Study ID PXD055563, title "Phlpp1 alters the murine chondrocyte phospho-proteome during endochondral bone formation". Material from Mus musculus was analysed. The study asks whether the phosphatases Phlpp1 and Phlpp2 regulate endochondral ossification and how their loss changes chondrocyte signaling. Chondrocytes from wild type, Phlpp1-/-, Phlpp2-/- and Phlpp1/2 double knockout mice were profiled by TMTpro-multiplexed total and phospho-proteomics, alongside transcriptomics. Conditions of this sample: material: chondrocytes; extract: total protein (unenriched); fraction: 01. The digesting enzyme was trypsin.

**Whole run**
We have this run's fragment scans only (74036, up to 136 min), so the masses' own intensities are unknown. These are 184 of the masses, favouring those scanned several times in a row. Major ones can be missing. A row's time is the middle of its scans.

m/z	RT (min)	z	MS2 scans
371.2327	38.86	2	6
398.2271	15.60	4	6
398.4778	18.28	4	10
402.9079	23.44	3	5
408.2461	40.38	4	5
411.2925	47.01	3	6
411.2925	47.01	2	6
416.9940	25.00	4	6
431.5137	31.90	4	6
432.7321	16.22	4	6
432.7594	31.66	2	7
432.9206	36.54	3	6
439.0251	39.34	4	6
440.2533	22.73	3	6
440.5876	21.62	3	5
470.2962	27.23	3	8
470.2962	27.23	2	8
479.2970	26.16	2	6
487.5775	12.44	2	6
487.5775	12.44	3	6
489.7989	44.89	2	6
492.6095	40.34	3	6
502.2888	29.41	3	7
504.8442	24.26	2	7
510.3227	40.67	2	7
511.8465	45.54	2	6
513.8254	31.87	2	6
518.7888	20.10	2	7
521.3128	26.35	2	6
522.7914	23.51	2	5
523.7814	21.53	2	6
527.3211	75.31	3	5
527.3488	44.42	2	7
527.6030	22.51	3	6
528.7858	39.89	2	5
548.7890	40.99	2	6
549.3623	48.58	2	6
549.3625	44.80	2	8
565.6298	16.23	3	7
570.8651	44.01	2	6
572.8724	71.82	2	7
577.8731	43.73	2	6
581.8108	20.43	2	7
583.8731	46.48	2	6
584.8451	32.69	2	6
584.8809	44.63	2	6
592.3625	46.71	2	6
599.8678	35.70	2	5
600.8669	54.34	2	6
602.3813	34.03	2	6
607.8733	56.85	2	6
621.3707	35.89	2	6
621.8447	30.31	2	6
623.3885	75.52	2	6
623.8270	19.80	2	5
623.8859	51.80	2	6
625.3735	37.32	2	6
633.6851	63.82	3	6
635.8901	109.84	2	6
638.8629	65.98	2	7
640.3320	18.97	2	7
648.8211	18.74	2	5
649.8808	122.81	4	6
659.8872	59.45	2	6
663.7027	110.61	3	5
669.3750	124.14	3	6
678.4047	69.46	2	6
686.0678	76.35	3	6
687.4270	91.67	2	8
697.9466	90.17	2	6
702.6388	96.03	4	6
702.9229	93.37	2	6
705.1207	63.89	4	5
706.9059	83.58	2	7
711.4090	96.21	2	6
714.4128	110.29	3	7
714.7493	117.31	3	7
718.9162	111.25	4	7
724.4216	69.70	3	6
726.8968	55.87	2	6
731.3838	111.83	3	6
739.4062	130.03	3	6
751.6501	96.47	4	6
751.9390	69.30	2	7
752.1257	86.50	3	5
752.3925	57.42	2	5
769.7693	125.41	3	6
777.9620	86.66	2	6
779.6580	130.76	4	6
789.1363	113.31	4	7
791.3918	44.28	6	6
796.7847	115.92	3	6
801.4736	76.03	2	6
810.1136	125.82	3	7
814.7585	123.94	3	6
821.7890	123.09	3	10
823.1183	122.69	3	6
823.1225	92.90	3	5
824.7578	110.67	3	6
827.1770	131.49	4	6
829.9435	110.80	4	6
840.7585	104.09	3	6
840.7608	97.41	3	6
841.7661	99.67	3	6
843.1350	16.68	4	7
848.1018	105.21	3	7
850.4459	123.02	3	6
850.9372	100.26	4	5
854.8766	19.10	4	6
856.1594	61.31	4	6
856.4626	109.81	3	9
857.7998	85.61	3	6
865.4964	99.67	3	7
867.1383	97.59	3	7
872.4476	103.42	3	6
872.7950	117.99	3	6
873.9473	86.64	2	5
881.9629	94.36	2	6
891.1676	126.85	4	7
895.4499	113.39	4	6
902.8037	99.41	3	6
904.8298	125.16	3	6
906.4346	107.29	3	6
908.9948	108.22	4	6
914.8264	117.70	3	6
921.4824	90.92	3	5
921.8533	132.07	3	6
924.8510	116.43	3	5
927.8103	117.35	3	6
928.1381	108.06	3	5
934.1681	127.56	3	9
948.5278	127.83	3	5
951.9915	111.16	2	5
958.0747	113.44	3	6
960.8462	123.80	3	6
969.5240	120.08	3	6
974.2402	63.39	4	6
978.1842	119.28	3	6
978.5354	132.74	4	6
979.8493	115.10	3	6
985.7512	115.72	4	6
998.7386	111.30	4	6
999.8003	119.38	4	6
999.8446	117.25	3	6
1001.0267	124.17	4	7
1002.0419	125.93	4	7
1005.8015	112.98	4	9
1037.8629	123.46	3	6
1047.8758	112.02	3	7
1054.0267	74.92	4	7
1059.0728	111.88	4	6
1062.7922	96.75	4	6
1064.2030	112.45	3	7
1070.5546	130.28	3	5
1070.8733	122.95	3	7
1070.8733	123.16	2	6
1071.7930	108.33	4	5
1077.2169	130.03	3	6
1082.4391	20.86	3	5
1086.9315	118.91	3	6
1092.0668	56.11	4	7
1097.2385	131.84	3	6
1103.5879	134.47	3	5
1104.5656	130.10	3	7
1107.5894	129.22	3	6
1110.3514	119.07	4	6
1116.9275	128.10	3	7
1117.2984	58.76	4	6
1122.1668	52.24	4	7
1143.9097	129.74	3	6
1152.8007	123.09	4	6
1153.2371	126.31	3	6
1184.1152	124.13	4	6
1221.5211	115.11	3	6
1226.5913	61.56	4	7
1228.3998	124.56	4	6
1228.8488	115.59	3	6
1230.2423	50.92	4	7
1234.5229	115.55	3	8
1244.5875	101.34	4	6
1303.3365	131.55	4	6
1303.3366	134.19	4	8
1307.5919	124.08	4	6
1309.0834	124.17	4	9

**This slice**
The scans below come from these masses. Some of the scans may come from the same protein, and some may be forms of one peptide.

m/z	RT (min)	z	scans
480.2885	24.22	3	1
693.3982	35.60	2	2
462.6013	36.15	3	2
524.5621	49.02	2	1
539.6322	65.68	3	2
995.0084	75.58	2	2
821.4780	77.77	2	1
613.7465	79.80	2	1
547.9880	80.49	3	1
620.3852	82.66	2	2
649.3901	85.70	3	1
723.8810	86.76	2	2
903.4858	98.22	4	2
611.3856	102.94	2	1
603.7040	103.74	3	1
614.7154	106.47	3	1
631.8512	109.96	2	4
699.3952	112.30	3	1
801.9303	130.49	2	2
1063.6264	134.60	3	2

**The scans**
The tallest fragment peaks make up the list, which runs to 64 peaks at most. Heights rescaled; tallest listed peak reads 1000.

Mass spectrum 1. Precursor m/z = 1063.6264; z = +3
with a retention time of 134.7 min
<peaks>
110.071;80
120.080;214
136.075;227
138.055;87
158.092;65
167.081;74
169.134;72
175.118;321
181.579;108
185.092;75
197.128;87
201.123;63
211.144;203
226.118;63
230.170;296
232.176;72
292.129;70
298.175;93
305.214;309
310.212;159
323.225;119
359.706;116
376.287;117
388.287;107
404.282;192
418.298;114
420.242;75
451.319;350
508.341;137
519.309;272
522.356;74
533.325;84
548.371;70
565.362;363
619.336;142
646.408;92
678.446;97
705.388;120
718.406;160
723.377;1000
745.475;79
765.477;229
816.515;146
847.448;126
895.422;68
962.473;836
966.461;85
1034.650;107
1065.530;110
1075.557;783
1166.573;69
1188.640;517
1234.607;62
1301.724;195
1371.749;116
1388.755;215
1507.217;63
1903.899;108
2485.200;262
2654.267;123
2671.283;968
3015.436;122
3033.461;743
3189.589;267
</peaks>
Sequences that fit: {"[+304.2071]-DQAVEN[+0.9840]ILLSPLVVASSLGLVSLGGK[+304.2071]": "99%"}
From: Serpin H1 (Serpinh1, P19324)
Annotation:
mz,ion
298.175,int LSP
305.214,intact tag
310.212,int PLV
420.242,b1
451.319,y1
508.341,y2
565.362,y3
619.336,b3
678.446,y4
718.406,b4
765.477,y5
847.448,b5
962.473,b6
1034.650,y8
1075.557,b7
1188.640,b8
1301.724,b9
1388.755,b10

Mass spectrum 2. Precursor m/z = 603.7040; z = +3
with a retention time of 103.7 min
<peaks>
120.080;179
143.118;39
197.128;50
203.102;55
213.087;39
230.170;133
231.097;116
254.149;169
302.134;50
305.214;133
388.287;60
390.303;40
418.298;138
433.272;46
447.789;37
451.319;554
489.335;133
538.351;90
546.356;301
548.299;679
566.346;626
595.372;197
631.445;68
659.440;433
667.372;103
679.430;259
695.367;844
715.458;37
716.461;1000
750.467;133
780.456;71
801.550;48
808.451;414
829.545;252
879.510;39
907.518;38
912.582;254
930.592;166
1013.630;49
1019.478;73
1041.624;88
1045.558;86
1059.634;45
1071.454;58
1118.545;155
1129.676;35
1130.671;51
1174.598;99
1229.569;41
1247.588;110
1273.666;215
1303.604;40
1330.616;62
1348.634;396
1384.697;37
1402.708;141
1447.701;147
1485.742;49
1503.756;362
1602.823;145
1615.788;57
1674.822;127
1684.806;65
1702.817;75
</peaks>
Sequences that fit: {"[+304.2071]-LAGLGLTEAIDK[+304.2071]": "99%"}
From: Serpin H1 (Serpinh1, P19324)
Annotation:
mz,ion
203.102,int TE-CO
213.087,int TE-H2O
231.097,int TE
302.134,int TEA
305.214,intact tag
390.303,a1
418.298,b1
451.319,y1
489.335,b2
546.356,b3
566.346,y2
631.445,a4
659.440,b4
679.430,y3
716.461,b5
750.467,y4
801.550,a6
829.545,b6
879.510,y5
912.582,b7-H2O
930.592,b7
1041.624,b8-H2O
1059.634,b8
1130.671,b9

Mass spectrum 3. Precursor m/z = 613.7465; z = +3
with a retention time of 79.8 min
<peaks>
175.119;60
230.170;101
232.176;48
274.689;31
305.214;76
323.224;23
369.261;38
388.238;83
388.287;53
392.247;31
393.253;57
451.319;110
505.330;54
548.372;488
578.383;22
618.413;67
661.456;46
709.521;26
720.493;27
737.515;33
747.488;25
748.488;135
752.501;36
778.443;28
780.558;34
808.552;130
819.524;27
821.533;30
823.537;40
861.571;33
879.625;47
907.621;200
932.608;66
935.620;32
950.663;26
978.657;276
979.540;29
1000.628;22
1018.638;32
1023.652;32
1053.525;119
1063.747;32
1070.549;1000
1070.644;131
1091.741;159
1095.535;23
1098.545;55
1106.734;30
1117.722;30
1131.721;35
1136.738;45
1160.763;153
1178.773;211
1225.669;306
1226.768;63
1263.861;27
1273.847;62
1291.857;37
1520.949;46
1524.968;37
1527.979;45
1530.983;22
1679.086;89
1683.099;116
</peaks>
Sequences that fit: {"[+304.2071]-K[+304.2071]AVAISLPK[+304.2071]": "99%"}
From: Serpin H1 (Serpinh1, P19324)
Annotation:
mz,ion
274.689,y2++
305.214,intact tag
369.261,b1++
451.319,y1
548.372,y2
661.456,y3
709.521,a1
737.515,b1
748.488,y4
780.558,a2
808.552,b2
861.571,y5
879.625,a3
907.621,b3
932.608,y6
950.663,a4
978.657,b4
1063.747,a5
1091.741,b5
1160.763,b6-H2O
1178.773,b6
1263.861,a7
1273.847,b7-H2O
1291.857,b7

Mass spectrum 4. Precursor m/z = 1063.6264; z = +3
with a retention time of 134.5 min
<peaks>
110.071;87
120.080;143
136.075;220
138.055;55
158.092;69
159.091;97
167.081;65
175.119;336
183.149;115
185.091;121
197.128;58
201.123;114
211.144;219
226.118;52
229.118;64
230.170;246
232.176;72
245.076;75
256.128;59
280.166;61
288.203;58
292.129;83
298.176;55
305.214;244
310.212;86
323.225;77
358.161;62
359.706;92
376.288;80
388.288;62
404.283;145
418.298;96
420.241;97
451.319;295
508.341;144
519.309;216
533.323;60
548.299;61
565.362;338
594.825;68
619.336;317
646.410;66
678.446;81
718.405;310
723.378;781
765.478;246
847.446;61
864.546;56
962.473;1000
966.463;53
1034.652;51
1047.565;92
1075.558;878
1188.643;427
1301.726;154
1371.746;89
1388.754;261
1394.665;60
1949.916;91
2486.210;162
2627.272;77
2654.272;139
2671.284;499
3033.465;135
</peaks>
The same precursor as scan 1 and at about the same time. Shared peaks include scan 1's b9, b10, y1, y2, y3, y4, y5 and y8.
Sequences that fit: {"[+304.2071]-DQAVEN[+0.9840]ILLSPLVVASSLGLVSLGGK[+304.2071]": "99%"}
From: Serpin H1 (Serpinh1, P19324)
Annotation:
mz,ion
167.081,int SP-H2O
183.149,int PL-CO
185.091,int SP
201.123,int LS
211.144,int PL
229.118,int VE
245.076,int EN[+0.9840]
280.166,int LSP-H2O
298.176,int LSP
305.214,intact tag
310.212,int PLV
358.161,int EN[+0.9840]I
420.241,b1
451.319,y1
508.341,y2
548.299,b2
565.362,y3
619.336,b3
678.446,y4
718.405,b4
765.478,y5
847.446,b5
864.546,y6
962.473,b6
1034.652,y8
1047.565,a7
1075.558,b7
1188.643,b8
1301.726,b9
1388.754,b10

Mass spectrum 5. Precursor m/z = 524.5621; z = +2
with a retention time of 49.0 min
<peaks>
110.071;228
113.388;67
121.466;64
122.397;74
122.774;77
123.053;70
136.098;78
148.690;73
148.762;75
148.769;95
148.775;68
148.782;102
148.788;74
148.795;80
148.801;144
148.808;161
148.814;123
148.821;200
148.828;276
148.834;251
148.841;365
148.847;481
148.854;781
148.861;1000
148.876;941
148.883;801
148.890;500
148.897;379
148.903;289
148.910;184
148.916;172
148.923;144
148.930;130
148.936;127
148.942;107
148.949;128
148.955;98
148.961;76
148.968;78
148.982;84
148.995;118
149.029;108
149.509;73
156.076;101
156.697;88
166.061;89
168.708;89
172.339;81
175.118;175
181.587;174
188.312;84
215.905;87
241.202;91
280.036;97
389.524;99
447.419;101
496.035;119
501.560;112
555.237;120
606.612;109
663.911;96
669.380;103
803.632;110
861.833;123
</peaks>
Sequences that fit: unidentified

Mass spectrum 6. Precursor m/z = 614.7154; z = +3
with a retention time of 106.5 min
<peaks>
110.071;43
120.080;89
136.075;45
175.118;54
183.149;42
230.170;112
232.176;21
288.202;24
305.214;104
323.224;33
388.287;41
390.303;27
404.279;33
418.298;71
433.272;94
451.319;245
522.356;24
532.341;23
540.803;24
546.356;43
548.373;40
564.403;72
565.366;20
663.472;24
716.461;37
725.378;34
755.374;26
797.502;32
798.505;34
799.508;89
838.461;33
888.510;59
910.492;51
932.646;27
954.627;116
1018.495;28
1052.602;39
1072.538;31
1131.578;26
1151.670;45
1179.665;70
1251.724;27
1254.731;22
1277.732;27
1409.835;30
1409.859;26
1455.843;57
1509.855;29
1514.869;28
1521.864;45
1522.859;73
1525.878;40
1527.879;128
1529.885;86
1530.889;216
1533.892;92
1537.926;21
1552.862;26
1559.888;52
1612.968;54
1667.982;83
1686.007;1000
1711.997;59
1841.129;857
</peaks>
Sequences that fit: {"[+304.2071]-QVQIDGLVVLK[+304.2071] + a sodium ion in place of a proton (+21.982 Da) (site open)": "40%"}
From: Eukaryotic translation initiation factor 3 subunit H (Eif3h, Q91WK2), if the peptide is right
Annotation:
mz,ion
305.214,intact tag
433.272,b1
451.319,y1
532.341,b2
564.403,y2
663.472,y3
910.492,b5
932.646,y6
1151.670,a8
1179.665,b8
1409.859,y10

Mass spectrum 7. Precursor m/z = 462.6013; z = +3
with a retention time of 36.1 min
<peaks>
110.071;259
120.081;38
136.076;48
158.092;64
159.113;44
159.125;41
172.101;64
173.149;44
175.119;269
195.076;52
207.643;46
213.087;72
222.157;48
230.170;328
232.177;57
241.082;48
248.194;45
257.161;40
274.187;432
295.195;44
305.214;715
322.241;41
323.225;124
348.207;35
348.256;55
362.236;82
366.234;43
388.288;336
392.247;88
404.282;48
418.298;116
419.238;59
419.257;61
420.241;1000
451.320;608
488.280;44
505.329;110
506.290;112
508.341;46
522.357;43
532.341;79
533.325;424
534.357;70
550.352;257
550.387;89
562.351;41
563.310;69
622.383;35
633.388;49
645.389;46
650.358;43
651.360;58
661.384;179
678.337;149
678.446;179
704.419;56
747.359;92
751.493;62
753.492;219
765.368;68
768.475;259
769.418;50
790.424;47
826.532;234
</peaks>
Sequences that fit: {"[+304.2071]-GGSGDSAVK[+304.2071]": "99%"}
From: Eukaryotic translation initiation factor 3 subunit H (Eif3h, Q91WK2)
Annotation:
mz,ion
305.214,intact tag
362.236,b1
419.257,b2
451.320,y1
488.280,b3-H2O
506.290,b3
550.387,y2
563.310,b4
678.337,b5
747.359,b6-H2O
765.368,b6

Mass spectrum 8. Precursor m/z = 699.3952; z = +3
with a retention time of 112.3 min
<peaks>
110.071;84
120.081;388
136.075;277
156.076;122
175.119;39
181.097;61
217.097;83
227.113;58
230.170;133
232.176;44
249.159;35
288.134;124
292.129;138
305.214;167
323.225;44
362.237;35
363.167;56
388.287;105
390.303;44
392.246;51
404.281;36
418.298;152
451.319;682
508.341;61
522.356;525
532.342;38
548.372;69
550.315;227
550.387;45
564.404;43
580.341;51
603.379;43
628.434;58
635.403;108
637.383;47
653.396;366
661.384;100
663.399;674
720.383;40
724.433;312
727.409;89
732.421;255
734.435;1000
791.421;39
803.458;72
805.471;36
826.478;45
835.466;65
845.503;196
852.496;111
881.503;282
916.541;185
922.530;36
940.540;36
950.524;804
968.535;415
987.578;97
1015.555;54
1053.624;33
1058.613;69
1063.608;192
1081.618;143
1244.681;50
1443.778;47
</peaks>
Sequences that fit: {"[+304.2071]-STGLAFSLYQAMAK[+304.2071]": "99%"}
From: Serpin H1 (Serpinh1, P19324)
Annotation:
mz,ion
120.081,immonium F
136.075,immonium Y
292.129,int YQ
305.214,intact tag
363.167,int YQA
392.246,b1
451.319,y1
522.356,y2
550.315,b3
635.403,a4
653.396,y3
663.399,b4
724.433,y4
734.435,b5
835.466,y5-NH3
852.496,y5
881.503,b6
940.540,a7
950.524,b7-H2O
968.535,b7
1015.555,y6
1053.624,a8
1063.608,b8-H2O
1081.618,b8
1244.681,b9
1443.778,b11

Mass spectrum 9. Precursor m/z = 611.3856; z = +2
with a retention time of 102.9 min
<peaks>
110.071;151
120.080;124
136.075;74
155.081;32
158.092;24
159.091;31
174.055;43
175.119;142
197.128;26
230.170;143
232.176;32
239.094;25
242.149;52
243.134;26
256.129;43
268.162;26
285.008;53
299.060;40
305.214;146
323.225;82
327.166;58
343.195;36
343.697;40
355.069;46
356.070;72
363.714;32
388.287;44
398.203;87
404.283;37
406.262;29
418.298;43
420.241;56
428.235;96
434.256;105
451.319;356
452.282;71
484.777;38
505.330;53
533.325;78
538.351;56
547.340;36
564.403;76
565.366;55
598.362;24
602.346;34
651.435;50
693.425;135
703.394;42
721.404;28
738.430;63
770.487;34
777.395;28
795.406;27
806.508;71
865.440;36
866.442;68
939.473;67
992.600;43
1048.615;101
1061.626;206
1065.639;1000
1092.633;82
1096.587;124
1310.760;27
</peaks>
Sequences that fit: {"[+304.2071]-FLQILQR": "90%"}
From: HAUS augmin-like complex, subunit 6 (Haus6, Q6NV99)
Annotation:
mz,ion
120.080,immonium F
158.092,y1-NH3
175.119,y1
305.214,intact tag
452.282,b1
565.366,b2
693.425,b3
770.487,y6
806.508,b4

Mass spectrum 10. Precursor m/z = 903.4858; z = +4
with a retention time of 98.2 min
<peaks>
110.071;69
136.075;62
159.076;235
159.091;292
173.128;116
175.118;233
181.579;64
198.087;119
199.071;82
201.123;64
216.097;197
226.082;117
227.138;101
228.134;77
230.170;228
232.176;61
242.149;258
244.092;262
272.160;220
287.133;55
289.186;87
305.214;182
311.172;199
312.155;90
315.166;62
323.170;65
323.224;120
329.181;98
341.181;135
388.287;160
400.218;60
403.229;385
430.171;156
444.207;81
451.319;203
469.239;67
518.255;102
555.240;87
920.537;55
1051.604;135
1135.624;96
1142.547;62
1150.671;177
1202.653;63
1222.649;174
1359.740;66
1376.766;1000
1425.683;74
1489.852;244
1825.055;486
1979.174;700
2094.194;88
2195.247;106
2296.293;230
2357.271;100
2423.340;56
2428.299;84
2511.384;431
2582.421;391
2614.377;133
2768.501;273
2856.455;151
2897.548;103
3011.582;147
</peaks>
Sequences that fit: {"SALQSINEWASQTTDGK[+304.2071]LPEVTK[+304.2071]DVER": "99%"}
From: Serpin H1 (Serpinh1, P19324)
Annotation:
mz,ion
159.076,b2
159.091,immonium W
173.128,int SI-CO
175.118,y1
198.087,int QS-H2O
201.123,int SI
216.097,int QS
226.082,int NE-H2O
228.134,int IN
242.149,int LQ
244.092,int NE
272.160,b3
287.133,y2-NH3
305.214,intact tag
311.172,int LQS-H2O
315.166,int SIN
329.181,int LQS
400.218,b4
403.229,y3
430.171,int NEW
444.207,int SINE
469.239,b5-H2O
518.255,y4
1051.604,y6
1150.671,y7
1359.740,y9-NH3
1376.766,y9
1489.852,y10
1979.174,y12
2094.194,y13
2195.247,y14
2296.293,y15
2511.384,y17
2582.421,y18
2768.501,y19
2897.548,y20
3011.582,y21

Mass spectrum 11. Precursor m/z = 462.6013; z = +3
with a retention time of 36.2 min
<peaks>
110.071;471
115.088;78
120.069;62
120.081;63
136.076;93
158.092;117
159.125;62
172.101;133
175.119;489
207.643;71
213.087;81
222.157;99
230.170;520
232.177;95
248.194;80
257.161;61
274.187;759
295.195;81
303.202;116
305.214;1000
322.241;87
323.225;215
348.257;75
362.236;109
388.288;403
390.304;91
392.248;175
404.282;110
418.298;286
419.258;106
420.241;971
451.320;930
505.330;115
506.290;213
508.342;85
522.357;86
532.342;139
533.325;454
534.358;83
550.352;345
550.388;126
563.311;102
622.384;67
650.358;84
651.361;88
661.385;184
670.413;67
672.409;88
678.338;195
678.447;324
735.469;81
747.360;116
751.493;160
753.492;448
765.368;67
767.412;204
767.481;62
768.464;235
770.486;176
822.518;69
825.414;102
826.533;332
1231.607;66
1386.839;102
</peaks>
Same precursor as scan 7 and at about the same time. Shared peaks include scan 7's b1, b2, b3, b4, b5, b6, y1 and y2.
Sequences that fit: {"[+304.2071]-GGSGDSAVK[+304.2071]": "90%"}
From: Eukaryotic translation initiation factor 3 subunit H (Eif3h, Q91WK2)
Annotation:
mz,ion
305.214,intact tag
362.236,b1
419.258,b2
451.320,y1
506.290,b3
550.388,y2
563.311,b4
678.338,b5
747.360,b6-H2O
765.368,b6

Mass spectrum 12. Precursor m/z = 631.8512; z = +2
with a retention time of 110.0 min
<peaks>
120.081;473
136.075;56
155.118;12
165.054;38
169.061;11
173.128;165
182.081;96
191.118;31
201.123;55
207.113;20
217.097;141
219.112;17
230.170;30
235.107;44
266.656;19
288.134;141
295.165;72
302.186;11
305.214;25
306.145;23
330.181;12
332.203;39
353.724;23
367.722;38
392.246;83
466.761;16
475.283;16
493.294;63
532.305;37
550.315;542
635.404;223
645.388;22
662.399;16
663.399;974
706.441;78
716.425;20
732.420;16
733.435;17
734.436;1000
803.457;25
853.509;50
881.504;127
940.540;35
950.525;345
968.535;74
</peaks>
Against scan 8, the neutral mass is about 833.48 Da lighter. Recurring here: scan 8's b1, b3, b4, b5, b6 and b7. Moved by the same mass: scan 8's y6 to 182.081 (y1 here).
Sequences that fit: {"[+304.2071]-STGLAFSLY": "99%"}
From: Serpin H1 (Serpinh1, P19324)
Annotation:
mz,ion
120.081,immonium F
136.075,immonium Y
173.128,int SL-CO
182.081,y1
191.118,int AF-CO
201.123,int SL
207.113,int FS-CO
217.097,int FS-H2O
219.112,int AF
235.107,int FS
288.134,int AFS-H2O
295.165,y2
305.214,intact tag
306.145,int AFS
392.246,b1
475.283,b2-H2O
493.294,b2
532.305,b3-H2O
550.315,b3
635.404,a4
645.388,b4-H2O
663.399,b4
706.441,a5
716.425,b5-H2O
734.436,b5
853.509,a6
881.504,b6
940.540,a7
950.525,b7-H2O
968.535,b7

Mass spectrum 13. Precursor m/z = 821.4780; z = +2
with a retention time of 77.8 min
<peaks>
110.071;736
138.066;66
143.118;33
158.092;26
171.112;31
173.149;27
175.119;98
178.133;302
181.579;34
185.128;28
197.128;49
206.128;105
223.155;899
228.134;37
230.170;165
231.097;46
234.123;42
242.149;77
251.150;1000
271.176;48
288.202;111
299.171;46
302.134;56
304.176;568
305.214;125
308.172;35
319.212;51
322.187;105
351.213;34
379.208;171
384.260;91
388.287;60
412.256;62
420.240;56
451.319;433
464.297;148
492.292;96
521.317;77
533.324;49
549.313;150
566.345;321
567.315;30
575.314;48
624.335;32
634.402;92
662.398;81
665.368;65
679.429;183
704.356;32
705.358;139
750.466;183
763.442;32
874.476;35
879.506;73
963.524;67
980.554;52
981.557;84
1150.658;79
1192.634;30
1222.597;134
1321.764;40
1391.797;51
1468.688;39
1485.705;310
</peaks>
Compared with scan 2, this peptide measures about 167.15 Da lighter. The peaks in common include scan 2's y1, y2, y3, y4 and y5. Shifted by that mass: scan 2's b1 to 251.150 (b2 here), b2 to 322.187 (b3 here), b3 to 379.208 (b4 here), b4 to 492.292 (b5 here), b5 to 549.313 (b6 here).
Sequences that fit: {"HLAGLGLTEAIDK[+304.2071]": "99%"}
From: Serpin H1 (Serpinh1, P19324)
Annotation:
mz,ion
110.071,immonium H
143.118,int GL-CO
171.112,int GL
185.128,int LA
223.155,a2
228.134,int GLG
231.097,int TE
242.149,int LAG
251.150,b2
299.171,int AGLG
302.134,int TEA
304.176,b3-H2O
305.214,intact tag
322.187,b3
351.213,a4
379.208,b4
451.319,y1
464.297,a5
492.292,b5
521.317,a6
549.313,b6
566.345,y2
567.315,y8-NH3++
634.402,a7
662.398,b7
679.429,y3
750.466,y4
763.442,b8
874.476,b9-H2O
879.506,y5
963.524,b10
980.554,y6
1150.658,y8
1391.797,y11

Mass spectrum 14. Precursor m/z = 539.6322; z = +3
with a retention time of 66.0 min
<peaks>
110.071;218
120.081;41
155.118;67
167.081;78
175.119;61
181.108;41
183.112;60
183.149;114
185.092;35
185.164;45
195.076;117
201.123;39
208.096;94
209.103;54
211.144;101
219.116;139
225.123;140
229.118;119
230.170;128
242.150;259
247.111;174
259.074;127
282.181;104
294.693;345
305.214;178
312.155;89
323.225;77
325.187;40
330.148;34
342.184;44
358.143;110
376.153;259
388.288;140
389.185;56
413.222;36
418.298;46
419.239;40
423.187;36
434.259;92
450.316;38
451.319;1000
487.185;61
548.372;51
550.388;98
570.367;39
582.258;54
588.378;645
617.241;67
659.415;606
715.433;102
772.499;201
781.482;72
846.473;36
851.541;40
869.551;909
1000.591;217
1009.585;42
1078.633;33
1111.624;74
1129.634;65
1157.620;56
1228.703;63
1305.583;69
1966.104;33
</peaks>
Sequences that fit: {"LQM[+15.9949]VEMPLAHK[+304.2071]": "99%"}
From: Serpin H1 (Serpinh1, P19324)
Annotation:
mz,ion
110.071,immonium H
181.108,int AH-CO
183.149,int PL-CO
201.123,int VE-CO
209.103,int AH
211.144,int PL
219.116,int M[+15.9949]V-CO
225.123,b2-NH3
229.118,int VE
242.150,b2
247.111,int M[+15.9949]V
282.181,int PLA
294.693,y2++
305.214,intact tag
325.187,b3-CH4SO
342.184,int MPL
358.143,int EMP
376.153,int M[+15.9949]VE
389.185,b3
413.222,int MPLA
419.239,int PLAH
451.319,y1
570.367,y2-H2O
588.378,y2
659.415,y3
772.499,y4
869.551,y5
1000.591,y6
1111.624,y7-H2O
1129.634,y7
1228.703,y8

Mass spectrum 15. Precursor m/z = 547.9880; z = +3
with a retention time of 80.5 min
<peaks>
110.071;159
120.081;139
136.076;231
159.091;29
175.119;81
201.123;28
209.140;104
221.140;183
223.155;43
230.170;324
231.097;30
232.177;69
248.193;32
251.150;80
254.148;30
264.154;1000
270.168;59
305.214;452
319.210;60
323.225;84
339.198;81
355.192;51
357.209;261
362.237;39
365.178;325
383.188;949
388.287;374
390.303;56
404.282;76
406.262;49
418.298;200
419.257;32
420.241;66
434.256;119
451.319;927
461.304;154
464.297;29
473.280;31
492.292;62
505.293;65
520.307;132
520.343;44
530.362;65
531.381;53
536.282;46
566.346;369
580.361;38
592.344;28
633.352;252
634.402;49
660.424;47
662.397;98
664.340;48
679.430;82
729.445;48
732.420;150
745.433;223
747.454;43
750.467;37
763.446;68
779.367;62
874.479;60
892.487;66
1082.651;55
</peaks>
The same neutral mass as scan 13, at another charge, but 3 min later. The peaks in common include scan 13's b2, b5, b7, b8, y1, y2, y3 and y4.
Sequences that fit: {"HLAGLGLTEAIDK[+304.2071]": "99%"}
From: Serpin H1 (Serpinh1, P19324)
Annotation:
mz,ion
110.071,immonium H
223.155,a2
251.150,b2
305.214,intact tag
451.319,y1
464.297,a5
492.292,b5
566.346,y2
634.402,a7
662.397,b7
679.430,y3
745.433,b8-H2O
750.467,y4
763.446,b8
874.479,b9-H2O
892.487,b9

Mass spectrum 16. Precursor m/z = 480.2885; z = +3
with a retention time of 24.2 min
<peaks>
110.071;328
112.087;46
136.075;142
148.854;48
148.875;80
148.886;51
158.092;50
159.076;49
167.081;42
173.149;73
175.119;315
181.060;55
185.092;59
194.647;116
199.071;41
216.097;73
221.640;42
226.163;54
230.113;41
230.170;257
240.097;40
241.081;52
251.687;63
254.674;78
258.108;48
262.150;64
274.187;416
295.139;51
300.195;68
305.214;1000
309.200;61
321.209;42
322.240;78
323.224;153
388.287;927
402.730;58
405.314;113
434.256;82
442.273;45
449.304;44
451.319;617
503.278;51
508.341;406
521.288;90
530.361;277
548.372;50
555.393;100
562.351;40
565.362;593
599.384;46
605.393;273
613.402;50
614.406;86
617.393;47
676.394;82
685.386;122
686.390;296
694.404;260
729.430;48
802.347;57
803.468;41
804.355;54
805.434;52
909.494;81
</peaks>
Sequences that fit: unknown

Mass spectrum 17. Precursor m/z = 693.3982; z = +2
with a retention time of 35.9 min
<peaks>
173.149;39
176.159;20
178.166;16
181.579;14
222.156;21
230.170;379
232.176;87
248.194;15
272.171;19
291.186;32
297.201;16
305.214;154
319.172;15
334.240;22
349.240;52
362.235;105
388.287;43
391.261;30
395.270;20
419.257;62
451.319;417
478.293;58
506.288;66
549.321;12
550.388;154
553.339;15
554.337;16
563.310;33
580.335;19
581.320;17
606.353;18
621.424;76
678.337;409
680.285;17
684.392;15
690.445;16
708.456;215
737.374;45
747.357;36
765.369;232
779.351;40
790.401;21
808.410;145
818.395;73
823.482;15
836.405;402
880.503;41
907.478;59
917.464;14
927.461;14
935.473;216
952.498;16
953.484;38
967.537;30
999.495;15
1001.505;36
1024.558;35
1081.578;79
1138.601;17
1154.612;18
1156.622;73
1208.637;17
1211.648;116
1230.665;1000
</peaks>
The same neutral mass as scan 7, at another charge and at about the same time. Recurring here: scan 7's b1, b2, b3, b4, b5, b6, y1 and y2.
Sequences that fit: {"[+304.2071]-GGSGDSAVK[+304.2071]": "99%"}
From: Eukaryotic translation initiation factor 3 subunit H (Eif3h, Q91WK2)
Annotation:
mz,ion
305.214,intact tag
334.240,a1
362.235,b1
391.261,a2
419.257,b2
451.319,y1
478.293,a3
506.288,b3
550.388,y2
563.310,b4
621.424,y3
678.337,b5
684.392,p-H2O++
690.445,y4-H2O
708.456,y4
737.374,a6
747.357,b6-H2O
765.369,b6
808.410,a7
818.395,b7-H2O
823.482,y5
836.405,b7
880.503,y6
907.478,a8
917.464,b8-H2O
935.473,b8
967.537,y7
1024.558,y8

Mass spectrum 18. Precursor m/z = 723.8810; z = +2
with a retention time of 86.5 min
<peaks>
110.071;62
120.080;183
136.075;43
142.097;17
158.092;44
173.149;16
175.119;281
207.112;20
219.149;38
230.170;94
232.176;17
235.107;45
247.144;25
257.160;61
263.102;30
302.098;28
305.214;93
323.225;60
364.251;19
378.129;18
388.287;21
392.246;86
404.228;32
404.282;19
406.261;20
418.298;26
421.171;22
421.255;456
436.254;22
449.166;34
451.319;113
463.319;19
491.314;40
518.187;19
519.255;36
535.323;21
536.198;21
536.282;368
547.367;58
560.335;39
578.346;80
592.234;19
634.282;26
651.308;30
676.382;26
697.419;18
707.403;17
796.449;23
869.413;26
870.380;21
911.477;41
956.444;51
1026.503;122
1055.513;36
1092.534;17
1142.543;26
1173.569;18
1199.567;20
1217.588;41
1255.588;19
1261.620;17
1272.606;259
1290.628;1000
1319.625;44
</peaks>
Sequences that fit: {"[+304.2071]-SVSFADDFVR": "99%"}
From: Serpin H1 (Serpinh1, P19324)
Annotation:
mz,ion
120.080,immonium F
158.092,y1-NH3
175.119,y1
207.112,int SF-CO
219.149,int FV-CO
235.107,int SF
247.144,int FV
257.160,y2-NH3
263.102,int DF
302.098,int ADD
305.214,intact tag
364.251,a1
378.129,int DDF
392.246,b1
404.228,y3-NH3
421.171,int SFAD
421.255,y3
449.166,int FADD
463.319,a2
491.314,b2
519.255,y4-NH3
536.282,y4
560.335,b3-H2O
578.346,b3
634.282,y5-NH3
651.308,y5
707.403,b4-H2O
796.449,b5
869.413,y7
911.477,b6
956.444,y8
1026.503,b7
1055.513,y9
1173.569,b8

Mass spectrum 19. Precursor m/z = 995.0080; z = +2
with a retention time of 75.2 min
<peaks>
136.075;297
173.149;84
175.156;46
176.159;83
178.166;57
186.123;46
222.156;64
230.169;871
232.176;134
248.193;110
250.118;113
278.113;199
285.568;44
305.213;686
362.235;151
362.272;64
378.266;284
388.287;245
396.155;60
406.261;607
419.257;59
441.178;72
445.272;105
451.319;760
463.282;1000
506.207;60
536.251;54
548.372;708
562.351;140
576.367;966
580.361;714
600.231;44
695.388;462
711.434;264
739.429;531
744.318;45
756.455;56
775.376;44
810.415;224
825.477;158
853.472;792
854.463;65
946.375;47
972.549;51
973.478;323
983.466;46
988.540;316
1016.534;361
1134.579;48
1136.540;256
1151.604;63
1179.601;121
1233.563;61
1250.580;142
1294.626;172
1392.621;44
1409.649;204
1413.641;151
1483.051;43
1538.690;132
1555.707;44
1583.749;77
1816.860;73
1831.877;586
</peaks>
Sequences that fit: {"[+304.2071]-TGLYNYYDDEK[+304.2071]": "99%"}
From: Serpin H1 (Serpinh1, P19324)
Annotation:
mz,ion
136.075,immonium Y
250.118,int YN-CO
278.113,int YN
305.213,intact tag
378.266,a1
406.261,b1
441.178,int YNY
445.272,b2-H2O
451.319,y1
463.282,b2
548.372,a3
562.351,y2-H2O
576.367,b3
580.361,y2
695.388,y3
711.434,a4
739.429,b4
810.415,y4
825.477,a5
853.472,b5
973.478,y5
988.540,a6
1016.534,b6
1136.540,y6
1151.604,a7
1179.601,b7
1233.563,y7-NH3
1250.580,y7
1294.626,b8
1392.621,b9-NH3
1409.649,b9
1413.641,y8
1538.690,b10
1583.749,y10

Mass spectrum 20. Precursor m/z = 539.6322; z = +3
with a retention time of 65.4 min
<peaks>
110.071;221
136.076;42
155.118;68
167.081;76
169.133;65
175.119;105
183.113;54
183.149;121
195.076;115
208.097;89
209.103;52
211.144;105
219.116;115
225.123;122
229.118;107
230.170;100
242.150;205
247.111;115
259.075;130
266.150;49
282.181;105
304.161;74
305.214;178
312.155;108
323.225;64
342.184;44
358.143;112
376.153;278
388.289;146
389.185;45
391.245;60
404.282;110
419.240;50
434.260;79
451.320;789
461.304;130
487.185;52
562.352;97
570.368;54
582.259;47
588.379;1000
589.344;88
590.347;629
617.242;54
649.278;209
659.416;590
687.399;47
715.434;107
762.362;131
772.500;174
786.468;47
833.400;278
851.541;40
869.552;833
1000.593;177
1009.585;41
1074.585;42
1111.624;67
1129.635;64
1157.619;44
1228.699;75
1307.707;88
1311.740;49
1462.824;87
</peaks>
Same precursor as scan 14. Recurring here: that scan's y1, y2, y3, y4, y5, y6, y7 and y8.
Sequences that fit: {"LQM[+15.9949]VEMPLAHK[+304.2071]": "99%"}
From: Serpin H1 (Serpinh1, P19324)
Annotation:
mz,ion
110.071,immonium H
183.149,int PL-CO
209.103,int AH
211.144,int PL
219.116,int M[+15.9949]V-CO
225.123,b2-NH3
229.118,int VE
242.150,b2
247.111,int M[+15.9949]V
282.181,int PLA
305.214,intact tag
342.184,int MPL
358.143,int EMP
376.153,int M[+15.9949]VE
389.185,b3
419.240,int PLAH
451.320,y1
570.368,y2-H2O
588.379,y2
659.416,y3
772.500,y4
869.552,y5
1000.593,y6
1111.624,y7-H2O
1129.635,y7
1228.699,y8
1311.740,y9-CH4SO

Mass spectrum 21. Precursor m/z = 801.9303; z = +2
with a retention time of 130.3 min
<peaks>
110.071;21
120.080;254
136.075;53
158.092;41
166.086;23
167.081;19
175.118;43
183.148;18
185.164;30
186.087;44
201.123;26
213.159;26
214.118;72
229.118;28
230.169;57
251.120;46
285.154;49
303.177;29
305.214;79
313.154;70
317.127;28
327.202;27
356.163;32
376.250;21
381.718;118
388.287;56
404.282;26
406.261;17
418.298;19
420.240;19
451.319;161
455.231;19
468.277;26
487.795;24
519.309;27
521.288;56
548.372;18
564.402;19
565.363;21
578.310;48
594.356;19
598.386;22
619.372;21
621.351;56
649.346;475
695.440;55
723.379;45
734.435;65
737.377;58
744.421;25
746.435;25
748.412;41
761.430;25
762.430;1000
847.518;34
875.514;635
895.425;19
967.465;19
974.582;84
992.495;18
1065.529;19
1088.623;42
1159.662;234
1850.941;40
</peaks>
Sequences that fit: {"[+304.2071]-TDGALLVNAMFF": "99%"}
From: Serpin H1 (Serpinh1, P19324)
Annotation:
mz,ion
120.080,immonium F
158.092,int NA-CO
166.086,y1
185.164,int LV-CO
186.087,int NA
213.159,int LV
214.118,int VN
285.154,int VNA
305.214,intact tag
313.154,y2
317.127,int NAM
327.202,int LVN
406.261,b1
521.288,b2
578.310,b3
621.351,a4
649.346,b4
734.435,a5
744.421,b5-H2O
762.430,b5
847.518,a6
875.514,b6
974.582,b7
1088.623,b8
1159.662,b9

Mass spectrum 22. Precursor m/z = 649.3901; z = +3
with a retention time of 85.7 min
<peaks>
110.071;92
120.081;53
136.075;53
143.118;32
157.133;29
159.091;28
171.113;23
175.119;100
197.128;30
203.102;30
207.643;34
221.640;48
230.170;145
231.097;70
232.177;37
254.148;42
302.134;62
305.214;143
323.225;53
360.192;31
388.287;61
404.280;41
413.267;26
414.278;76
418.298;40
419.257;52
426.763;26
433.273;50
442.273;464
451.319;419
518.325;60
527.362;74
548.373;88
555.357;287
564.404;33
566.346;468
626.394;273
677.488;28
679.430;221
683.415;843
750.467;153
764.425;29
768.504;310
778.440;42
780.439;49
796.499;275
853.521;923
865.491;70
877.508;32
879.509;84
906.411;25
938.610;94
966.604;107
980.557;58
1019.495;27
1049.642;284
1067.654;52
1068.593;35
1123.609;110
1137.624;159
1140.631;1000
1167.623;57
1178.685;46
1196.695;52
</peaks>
Relative to scan 15, this peptide measures about 304.21 Da heavier. Recurring here: scan 15's y1, y2, y3 and y4. Moved by the same mass: that scan's b2 to 555.357, b5 to 796.499, b7 to 966.604, b8 to 1067.654, b9 to 1196.695.
Sequences that fit: {"[+304.2071]-HLAGLGLTEAIDK[+304.2071]": "99%"}
From: Serpin H1 (Serpinh1, P19324)
Annotation:
mz,ion
110.071,immonium H
143.118,int GL-CO
171.113,int GL
203.102,int TE-CO
221.640,b1++
231.097,int TE
302.134,int TEA
305.214,intact tag
414.278,a1
442.273,b1
451.319,y1
527.362,a2
555.357,b2
566.346,y2
626.394,b3
679.430,y3
683.415,b4
750.467,y4
768.504,a5
796.499,b5
853.521,b6
879.509,y5
938.610,a7
966.604,b7
980.557,y6
1049.642,b8-H2O
1067.654,b8
1178.685,b9-H2O
1196.695,b9

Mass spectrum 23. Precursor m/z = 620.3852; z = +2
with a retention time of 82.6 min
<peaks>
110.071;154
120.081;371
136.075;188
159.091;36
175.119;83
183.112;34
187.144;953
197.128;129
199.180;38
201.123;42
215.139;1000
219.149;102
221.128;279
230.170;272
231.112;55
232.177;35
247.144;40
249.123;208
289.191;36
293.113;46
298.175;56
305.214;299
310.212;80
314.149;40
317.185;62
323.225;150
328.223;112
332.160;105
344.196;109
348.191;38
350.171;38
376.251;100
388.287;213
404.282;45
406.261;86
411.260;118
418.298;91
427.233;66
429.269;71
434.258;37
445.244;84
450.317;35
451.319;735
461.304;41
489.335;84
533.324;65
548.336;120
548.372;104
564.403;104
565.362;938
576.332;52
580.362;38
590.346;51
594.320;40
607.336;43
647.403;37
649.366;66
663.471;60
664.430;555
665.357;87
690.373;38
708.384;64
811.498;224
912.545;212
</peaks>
Sequences that fit: {"TLITFVNK[+304.2071]": "99%"}
From: Alpha-parvin (Parva, Q9EPC1)
Annotation:
mz,ion
120.081,immonium F
187.144,a2
197.128,b2-H2O
215.139,b2
219.149,int FV-CO
221.128,int TF-CO
231.112,int TF-H2O
247.144,int FV
249.123,int TF
305.214,intact tag
310.212,b3-H2O
328.223,b3
348.191,int TFV
411.260,b4-H2O
429.269,b4
451.319,y1
548.336,y2-NH3
565.362,y2
647.403,y3-NH3
664.430,y3
811.498,y4
912.545,y5

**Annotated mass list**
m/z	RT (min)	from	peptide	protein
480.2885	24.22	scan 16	not assigned	-
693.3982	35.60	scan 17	[+304.2071]-GGSGDSAVK[+304.2071]	Eif3h
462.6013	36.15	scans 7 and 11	[+304.2071]-GGSGDSAVK[+304.2071]	Eif3h
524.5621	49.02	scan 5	not assigned	-
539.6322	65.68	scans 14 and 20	LQM[+15.9949]VEMPLAHK[+304.2071]	Serpinh1
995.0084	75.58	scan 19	[+304.2071]-TGLYNYYDDEK[+304.2071]	Serpinh1
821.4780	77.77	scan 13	HLAGLGLTEAIDK[+304.2071]	Serpinh1
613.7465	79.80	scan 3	[+304.2071]-K[+304.2071]AVAISLPK[+304.2071]	Serpinh1
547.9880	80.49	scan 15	HLAGLGLTEAIDK[+304.2071]	Serpinh1
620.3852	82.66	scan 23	TLITFVNK[+304.2071]	Parva
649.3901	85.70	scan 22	[+304.2071]-HLAGLGLTEAIDK[+304.2071]	Serpinh1
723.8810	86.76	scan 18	[+304.2071]-SVSFADDFVR	Serpinh1
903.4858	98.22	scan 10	SALQSINEWASQTTDGK[+304.2071]LPEVTK[+304.2071]DVER	Serpinh1
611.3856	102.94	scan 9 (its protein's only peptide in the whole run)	[+304.2071]-FLQILQR	Haus6 (rests on one peptide)
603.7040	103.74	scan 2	[+304.2071]-LAGLGLTEAIDK[+304.2071]	Serpinh1
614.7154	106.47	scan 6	[+304.2071]-QVQIDGLVVLK[+304.2071] plus a sodium ion in place of a proton (+21.982 Da), site not determined (only a guess)	Eif3h, if the peptide is right
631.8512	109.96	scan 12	[+304.2071]-STGLAFSLY	Serpinh1
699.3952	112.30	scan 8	[+304.2071]-STGLAFSLYQAMAK[+304.2071]	Serpinh1
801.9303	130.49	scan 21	[+304.2071]-TDGALLVNAMFF	Serpinh1
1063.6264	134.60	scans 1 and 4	[+304.2071]-DQAVEN[+0.9840]ILLSPLVVASSLGLVSLGGK[+304.2071]	Serpinh1

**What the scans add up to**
- Scans 1, 2, 3, 4, 8, 10, 12, 13, 14, 15, 18, 19, 20, 21 and 22: 11 peptides of Serpin H1 (Serpinh1, P19324). These scans cover residues 46-85, 138-147, 167-205, 239-249, 252-262, 299-307 and 319-331 of its 417 residues.